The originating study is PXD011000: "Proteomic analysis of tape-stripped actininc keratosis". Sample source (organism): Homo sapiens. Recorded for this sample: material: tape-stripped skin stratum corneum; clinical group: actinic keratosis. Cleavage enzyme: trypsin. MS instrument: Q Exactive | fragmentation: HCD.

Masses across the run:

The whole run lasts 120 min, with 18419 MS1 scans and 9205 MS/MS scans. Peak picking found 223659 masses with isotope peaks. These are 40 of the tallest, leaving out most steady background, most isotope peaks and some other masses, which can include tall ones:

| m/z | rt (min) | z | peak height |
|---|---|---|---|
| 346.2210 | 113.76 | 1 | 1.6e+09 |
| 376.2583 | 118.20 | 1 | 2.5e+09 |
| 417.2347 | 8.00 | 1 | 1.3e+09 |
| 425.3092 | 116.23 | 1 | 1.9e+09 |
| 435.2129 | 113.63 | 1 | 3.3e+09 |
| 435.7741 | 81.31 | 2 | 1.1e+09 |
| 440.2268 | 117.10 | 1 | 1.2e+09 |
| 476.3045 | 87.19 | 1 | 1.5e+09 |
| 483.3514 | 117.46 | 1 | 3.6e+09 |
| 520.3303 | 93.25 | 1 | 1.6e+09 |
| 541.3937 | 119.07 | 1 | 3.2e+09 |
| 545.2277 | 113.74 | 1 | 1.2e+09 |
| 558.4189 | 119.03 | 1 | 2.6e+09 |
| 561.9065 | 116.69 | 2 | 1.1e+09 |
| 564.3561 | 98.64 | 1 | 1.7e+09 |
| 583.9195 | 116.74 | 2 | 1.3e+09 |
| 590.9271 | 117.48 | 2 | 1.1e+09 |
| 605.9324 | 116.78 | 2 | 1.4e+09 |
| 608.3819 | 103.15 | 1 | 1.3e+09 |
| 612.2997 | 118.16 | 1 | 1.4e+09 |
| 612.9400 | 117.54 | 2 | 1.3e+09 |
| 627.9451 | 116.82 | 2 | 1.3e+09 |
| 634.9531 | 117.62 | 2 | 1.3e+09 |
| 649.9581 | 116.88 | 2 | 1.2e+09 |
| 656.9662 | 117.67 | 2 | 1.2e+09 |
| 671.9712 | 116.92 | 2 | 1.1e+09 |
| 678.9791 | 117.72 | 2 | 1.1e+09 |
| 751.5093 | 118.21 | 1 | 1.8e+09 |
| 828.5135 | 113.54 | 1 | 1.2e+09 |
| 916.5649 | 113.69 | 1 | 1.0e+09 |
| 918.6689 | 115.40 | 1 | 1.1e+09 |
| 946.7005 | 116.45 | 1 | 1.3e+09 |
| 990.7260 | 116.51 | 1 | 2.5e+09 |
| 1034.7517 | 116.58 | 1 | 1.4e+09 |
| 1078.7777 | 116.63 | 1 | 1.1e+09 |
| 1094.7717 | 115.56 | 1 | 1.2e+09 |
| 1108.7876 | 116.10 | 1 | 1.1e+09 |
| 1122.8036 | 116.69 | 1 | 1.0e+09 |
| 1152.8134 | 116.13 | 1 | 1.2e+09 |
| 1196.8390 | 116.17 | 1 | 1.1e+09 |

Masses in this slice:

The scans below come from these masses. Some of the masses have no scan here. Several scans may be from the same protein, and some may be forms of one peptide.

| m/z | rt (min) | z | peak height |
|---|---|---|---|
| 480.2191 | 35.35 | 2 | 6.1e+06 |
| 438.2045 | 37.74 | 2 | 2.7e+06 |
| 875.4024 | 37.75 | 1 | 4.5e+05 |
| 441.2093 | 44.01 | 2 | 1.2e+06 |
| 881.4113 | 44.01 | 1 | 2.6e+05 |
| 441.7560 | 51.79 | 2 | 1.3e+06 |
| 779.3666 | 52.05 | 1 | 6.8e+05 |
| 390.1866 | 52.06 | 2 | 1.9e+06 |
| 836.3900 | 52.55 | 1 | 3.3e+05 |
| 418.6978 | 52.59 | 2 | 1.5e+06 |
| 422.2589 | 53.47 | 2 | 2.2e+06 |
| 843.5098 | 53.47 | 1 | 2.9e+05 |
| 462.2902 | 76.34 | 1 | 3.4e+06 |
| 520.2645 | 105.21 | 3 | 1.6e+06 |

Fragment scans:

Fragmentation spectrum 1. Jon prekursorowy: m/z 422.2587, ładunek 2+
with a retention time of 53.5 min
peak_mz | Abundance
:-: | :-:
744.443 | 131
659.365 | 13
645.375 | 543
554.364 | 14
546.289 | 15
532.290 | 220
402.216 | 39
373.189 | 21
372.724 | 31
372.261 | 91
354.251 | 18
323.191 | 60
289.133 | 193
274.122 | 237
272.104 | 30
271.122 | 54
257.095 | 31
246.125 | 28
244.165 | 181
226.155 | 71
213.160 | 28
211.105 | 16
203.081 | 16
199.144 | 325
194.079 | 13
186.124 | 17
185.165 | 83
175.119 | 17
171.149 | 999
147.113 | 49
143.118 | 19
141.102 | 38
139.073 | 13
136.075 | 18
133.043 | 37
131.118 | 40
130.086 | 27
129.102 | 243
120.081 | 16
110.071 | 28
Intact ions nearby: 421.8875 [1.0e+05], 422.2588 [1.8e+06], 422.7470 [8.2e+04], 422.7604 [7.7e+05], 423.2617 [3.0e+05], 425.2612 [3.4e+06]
Candidate: VVIC[Carbamidomethyl]KPK
Match probability: 99%
Peak assignments: y1-H2O+ = 129.102, y1-NH3+ = 130.086, Imm-C(cam) = 133.043, y1+ = 147.113, a2+ = 171.149, internal-VI-CO = 185.165, b2+ = 199.144, internal-VI = 213.160, y2-H2O+ = 226.155, y2+ = 244.165, internal-IC[Carbamidomethyl]-CO = 246.125, internal-IC[Carbamidomethyl] = 274.122, internal-C[Carbamidomethyl]K = 289.133, y5++ = 323.191, y3-H2O+ = 354.251, y3+ = 372.261, y6++ = 372.724, internal-VIC[Carbamidomethyl] = 373.189, internal-IC[Carbamidomethyl]K = 402.216, y4+ = 532.290, y5+ = 645.375, y6+ = 744.443

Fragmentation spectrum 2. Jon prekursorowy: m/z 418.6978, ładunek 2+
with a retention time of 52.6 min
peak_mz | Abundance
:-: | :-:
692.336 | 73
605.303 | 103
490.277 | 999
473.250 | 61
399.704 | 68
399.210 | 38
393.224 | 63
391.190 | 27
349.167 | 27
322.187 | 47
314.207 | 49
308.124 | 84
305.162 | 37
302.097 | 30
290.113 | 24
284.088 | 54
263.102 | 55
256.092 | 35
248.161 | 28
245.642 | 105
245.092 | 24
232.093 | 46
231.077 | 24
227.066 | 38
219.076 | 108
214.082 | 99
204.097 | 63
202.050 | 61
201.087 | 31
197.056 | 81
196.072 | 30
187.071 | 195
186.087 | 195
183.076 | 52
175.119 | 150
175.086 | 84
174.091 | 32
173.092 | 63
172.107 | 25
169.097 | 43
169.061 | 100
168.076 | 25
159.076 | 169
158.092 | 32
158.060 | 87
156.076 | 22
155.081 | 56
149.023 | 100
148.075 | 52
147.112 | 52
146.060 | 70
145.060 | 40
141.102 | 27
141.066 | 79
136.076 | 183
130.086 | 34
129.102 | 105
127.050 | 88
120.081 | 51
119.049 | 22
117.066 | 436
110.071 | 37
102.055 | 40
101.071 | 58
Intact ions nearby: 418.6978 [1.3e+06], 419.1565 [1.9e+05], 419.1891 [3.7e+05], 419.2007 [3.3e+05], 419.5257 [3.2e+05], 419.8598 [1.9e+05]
Candidate: [Carbamidomethyl]-SSDPAFR
Match probability: 90%
Peak assignments: a1+ = 117.066, Imm-F = 120.081, internal-PA-CO = 141.102, b1+ = 145.060, y1-NH3+ = 158.092, internal-PA = 169.097, y1+ = 175.119, a2+ = 204.097, b2-H2O+ = 214.082, b2+ = 232.093, y4++ = 245.642, y2-NH3+ = 305.162, y2+ = 322.187, y3+ = 393.224, y4-NH3+ = 473.250, y4+ = 490.277, y5+ = 605.303, y6+ = 692.336

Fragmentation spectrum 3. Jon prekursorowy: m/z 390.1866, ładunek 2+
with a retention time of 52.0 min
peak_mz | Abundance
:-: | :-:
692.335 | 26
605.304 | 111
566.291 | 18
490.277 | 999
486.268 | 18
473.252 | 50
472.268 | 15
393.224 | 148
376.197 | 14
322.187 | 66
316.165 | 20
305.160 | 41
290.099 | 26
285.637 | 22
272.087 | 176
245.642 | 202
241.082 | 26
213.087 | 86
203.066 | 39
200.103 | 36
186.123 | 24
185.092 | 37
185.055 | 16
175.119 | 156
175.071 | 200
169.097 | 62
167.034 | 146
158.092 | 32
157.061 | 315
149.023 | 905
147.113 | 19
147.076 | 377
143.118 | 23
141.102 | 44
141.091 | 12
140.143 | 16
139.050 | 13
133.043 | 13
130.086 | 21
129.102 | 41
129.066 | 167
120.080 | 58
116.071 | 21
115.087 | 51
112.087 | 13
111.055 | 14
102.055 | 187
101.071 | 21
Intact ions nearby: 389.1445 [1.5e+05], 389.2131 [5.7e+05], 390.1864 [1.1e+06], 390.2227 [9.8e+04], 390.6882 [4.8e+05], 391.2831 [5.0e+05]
Relative to scan 2, this peptide measures about 57.02 Da lighter. Recurring here: that scan's y1+, y2+, y3+, y4+, y4++, y5+ and y6+. Shifted by that mass: that scan's b2+ to 175.071.
Candidate: SSDPAFR
Match probability: 99%
Peak assignments: Imm-R-NH3 = 112.087, Imm-F = 120.080, internal-PA-CO = 141.102, a2+ = 147.076, b2-H2O+ = 157.061, y1-NH3+ = 158.092, internal-PA = 169.097, b2+ = 175.071, y1+ = 175.119, internal-SD-H2O = 185.055, internal-DP-CO = 185.092, internal-SD = 203.066, internal-DP = 213.087, y4++ = 245.642, b3-H2O+ = 272.087, b3+ = 290.099, y2-NH3+ = 305.160, internal-PAF = 316.165, y2+ = 322.187, y3-NH3+ = 376.197, y3+ = 393.224, y4-H2O+ = 472.268, y4-NH3+ = 473.252, y4+ = 490.277, y5+ = 605.304, y6+ = 692.335

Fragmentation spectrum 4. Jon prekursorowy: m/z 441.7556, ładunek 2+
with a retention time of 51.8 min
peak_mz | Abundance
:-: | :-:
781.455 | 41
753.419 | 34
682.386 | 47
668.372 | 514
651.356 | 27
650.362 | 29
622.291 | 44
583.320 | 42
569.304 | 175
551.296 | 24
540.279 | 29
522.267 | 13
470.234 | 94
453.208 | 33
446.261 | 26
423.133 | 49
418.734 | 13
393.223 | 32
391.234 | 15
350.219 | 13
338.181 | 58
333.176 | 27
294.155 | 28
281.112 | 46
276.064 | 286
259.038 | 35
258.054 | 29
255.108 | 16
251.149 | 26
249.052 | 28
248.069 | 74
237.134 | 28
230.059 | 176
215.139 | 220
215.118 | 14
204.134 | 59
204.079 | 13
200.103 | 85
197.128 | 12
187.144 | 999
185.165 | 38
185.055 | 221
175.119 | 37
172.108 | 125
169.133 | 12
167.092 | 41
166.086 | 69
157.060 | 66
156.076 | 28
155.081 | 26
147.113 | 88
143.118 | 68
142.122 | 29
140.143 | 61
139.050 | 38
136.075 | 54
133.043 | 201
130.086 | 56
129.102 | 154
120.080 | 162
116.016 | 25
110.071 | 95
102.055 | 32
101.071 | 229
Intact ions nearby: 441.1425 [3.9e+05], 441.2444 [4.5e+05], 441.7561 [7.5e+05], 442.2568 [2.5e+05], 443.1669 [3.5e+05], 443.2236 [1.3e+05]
Candidate: TLVVHE[Carbamidomethyl]K
Match probability: 60%
Alternative assignments: TLVVH[Carbamidomethyl]EK (15%); anything else (25%)
The site of the modification is ambiguous.
Peak assignments, assuming the first: Imm-H = 110.071, y1-H2O+ = 129.102, y1-NH3+ = 130.086, y1+ = 147.113, a2+ = 187.144, b2-H2O+ = 197.128, b2+ = 215.139, internal-VH = 237.134, y2+ = 333.176, y6++ = 391.234, y3-NH3+ = 453.208, y3+ = 470.234, internal-VVHE[Carbamidomethyl] = 522.267, y4-H2O+ = 551.296, y4+ = 569.304, y5-H2O+ = 650.362, y5+ = 668.372, y6+ = 781.455

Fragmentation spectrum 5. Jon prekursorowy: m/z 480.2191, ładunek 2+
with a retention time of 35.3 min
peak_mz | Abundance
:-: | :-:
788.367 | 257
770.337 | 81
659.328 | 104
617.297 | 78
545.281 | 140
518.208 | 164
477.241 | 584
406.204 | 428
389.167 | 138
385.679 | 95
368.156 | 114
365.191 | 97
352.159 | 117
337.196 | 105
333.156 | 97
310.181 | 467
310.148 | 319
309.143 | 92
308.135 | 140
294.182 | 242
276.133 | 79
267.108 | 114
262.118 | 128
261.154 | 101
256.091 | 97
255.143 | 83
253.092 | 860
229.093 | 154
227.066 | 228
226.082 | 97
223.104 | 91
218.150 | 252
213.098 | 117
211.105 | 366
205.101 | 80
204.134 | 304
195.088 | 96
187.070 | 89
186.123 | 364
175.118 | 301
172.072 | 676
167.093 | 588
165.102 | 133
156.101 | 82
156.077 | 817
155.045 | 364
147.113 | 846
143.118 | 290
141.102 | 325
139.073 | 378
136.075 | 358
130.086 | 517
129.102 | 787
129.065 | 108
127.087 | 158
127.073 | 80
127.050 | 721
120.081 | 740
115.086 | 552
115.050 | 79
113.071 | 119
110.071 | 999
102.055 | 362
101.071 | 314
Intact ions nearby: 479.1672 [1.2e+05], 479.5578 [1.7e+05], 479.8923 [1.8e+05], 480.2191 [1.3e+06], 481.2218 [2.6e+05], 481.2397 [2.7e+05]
Candidate: GNENGH[Carbamidomethyl]FK
Match probability: 75%
Alternative assignments: anything else (25%)
Peak assignments: Imm-E = 102.055, Imm-H = 110.071, Imm-F = 120.081, y1-H2O+ = 129.102, y1-NH3+ = 130.086, y1+ = 147.113, b2-NH3+ = 155.045, b2+ = 172.072, y2+ = 294.182, y6-H2O++ = 385.679, y4+ = 545.281, y5+ = 659.328, y6+ = 788.367

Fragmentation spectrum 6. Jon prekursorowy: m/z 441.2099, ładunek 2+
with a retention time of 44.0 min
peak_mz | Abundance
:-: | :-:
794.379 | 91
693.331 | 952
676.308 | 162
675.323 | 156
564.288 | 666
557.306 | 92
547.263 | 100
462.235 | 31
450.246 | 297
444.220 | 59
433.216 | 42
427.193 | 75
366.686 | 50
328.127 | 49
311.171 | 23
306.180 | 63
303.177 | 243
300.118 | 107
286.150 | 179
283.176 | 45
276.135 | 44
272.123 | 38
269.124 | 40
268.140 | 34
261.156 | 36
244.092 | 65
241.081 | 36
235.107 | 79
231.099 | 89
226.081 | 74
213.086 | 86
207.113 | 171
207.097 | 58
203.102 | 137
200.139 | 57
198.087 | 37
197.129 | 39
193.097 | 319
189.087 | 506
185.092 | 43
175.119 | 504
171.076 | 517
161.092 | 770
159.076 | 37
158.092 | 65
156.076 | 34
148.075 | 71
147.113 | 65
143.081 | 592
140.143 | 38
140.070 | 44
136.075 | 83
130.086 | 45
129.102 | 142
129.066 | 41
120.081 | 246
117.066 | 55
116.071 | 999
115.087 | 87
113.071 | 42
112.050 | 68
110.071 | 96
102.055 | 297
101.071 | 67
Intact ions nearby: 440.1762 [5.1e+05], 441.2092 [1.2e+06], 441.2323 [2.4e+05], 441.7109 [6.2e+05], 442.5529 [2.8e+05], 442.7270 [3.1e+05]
Candidate: STENFQR
Match probability: 99%
Peak assignments: Imm-Q = 101.071, Imm-E = 102.055, Imm-F = 120.081, y1-NH3+ = 158.092, a2+ = 161.092, b2-H2O+ = 171.076, y1+ = 175.119, b2+ = 189.087, internal-TE-CO = 203.102, internal-TE-H2O = 213.086, internal-EN-H2O = 226.081, internal-TE = 231.099, internal-EN = 244.092, internal-FQ = 276.135, y2-NH3+ = 286.150, b3-H2O+ = 300.118, y2+ = 303.177, y3-NH3+ = 433.216, y3+ = 450.246, y4-NH3+ = 547.263, y4+ = 564.288, y5-H2O+ = 675.323, y5-NH3+ = 676.308, y5+ = 693.331, y6+ = 794.379

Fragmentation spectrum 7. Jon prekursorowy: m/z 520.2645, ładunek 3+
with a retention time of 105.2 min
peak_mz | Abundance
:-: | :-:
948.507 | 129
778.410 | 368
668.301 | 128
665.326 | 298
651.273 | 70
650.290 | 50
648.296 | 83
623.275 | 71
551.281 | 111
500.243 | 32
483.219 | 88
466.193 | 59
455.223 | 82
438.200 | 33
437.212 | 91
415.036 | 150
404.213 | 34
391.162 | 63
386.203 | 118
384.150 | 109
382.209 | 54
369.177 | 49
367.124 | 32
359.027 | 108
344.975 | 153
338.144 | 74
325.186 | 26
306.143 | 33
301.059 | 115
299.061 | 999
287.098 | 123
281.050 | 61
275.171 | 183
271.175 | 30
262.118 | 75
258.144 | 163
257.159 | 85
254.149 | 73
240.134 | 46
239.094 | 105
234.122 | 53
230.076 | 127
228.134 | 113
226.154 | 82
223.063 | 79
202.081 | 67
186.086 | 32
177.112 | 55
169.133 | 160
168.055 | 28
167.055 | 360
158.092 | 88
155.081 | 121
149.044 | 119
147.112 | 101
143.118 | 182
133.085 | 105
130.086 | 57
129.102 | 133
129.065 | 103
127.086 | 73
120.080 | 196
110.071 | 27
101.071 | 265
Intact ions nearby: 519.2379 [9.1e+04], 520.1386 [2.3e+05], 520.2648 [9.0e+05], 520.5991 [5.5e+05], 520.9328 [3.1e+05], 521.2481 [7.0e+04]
Candidate: [Carbamidomethyl]-GDGPVQGIINFEQK
Match probability: 70%
Alternative assignments: anything else (30%)
Peak assignments: Imm-Q = 101.071, Imm-F = 120.080, y1-H2O+ = 129.102, y1-NH3+ = 130.086, y1+ = 147.112, a2+ = 202.081, b2+ = 230.076, internal-GPV = 254.149, y2-H2O+ = 257.159, y2-NH3+ = 258.144, y2+ = 275.171, b3+ = 287.098, internal-PVQ = 325.186, internal-DGPV = 369.177, internal-GPVQ = 382.209, b4+ = 384.150, y3-H2O+ = 386.203, internal-NFE = 391.162, y3+ = 404.213, a5+ = 455.223, b5+ = 483.219, y4+ = 551.281, y5-NH3+ = 648.296, b7-H2O+ = 650.290, b7-NH3+ = 651.273, y5+ = 665.326, b7+ = 668.301, y6+ = 778.410, y8+ = 948.507

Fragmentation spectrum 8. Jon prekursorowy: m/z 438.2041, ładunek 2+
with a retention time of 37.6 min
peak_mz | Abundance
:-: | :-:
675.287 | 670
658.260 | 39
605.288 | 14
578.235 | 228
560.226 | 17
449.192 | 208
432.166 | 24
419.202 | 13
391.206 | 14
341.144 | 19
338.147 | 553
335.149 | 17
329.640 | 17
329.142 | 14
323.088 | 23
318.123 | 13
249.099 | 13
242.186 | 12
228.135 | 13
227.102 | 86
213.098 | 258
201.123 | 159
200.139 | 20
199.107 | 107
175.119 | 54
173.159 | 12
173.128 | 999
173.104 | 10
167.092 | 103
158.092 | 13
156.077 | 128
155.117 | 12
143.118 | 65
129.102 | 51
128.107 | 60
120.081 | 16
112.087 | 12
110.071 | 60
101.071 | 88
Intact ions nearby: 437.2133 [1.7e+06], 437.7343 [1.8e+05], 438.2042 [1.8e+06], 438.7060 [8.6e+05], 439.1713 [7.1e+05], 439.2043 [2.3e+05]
Candidate: TVPENC[Carbamidomethyl]R
Match probability: 99%
Peak assignments: Imm-R-NH3 = 112.087, y1-NH3+ = 158.092, a2+ = 173.128, y1+ = 175.119, internal-PE-CO = 199.107, b2+ = 201.123, internal-PE = 227.102, y2-NH3+ = 318.123, y5-H2O++ = 329.142, y2+ = 335.149, y5++ = 338.147, internal-PEN = 341.144, y3-NH3+ = 432.166, y3+ = 449.192, y4-H2O+ = 560.226, y4+ = 578.235, y5-NH3+ = 658.260, y5+ = 675.287

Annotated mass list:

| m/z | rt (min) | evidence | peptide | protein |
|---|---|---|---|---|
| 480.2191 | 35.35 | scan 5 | GNENGH[Carbamidomethyl]FK (uncertain) | DSC3, if the peptide is right |
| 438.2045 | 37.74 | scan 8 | TVPENC[Carbamidomethyl]R | DSC1 |
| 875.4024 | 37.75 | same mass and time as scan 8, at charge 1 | TVPENC[Carbamidomethyl]R | DSC1 |
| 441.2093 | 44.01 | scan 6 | STENFQR | A2ML1 |
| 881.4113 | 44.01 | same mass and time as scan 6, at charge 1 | STENFQR | A2ML1 |
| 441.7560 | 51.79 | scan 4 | TLVVHE[Carbamidomethyl]K (uncertain) | SOD1, if the peptide is right |
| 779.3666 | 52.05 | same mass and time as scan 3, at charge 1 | SSDPAFR | DSC1 |
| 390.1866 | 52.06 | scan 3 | SSDPAFR | DSC1 |
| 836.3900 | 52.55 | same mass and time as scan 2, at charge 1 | [Carbamidomethyl]-SSDPAFR | DSC1 |
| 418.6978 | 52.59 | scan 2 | [Carbamidomethyl]-SSDPAFR | DSC1 |
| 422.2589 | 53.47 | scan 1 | VVIC[Carbamidomethyl]KPK | DSC3 |
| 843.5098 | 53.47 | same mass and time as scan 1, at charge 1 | VVIC[Carbamidomethyl]KPK | DSC3 |
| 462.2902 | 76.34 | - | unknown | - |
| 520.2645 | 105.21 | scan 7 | [Carbamidomethyl]-GDGPVQGIINFEQK (uncertain) | SOD1, if the peptide is right |

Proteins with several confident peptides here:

- Scans 2, 3 and 8: 2 peptides of Desmocollin-1 (DSC1, Q08554). These scans cover residues 64-70 and 250-256 of its 894 residues.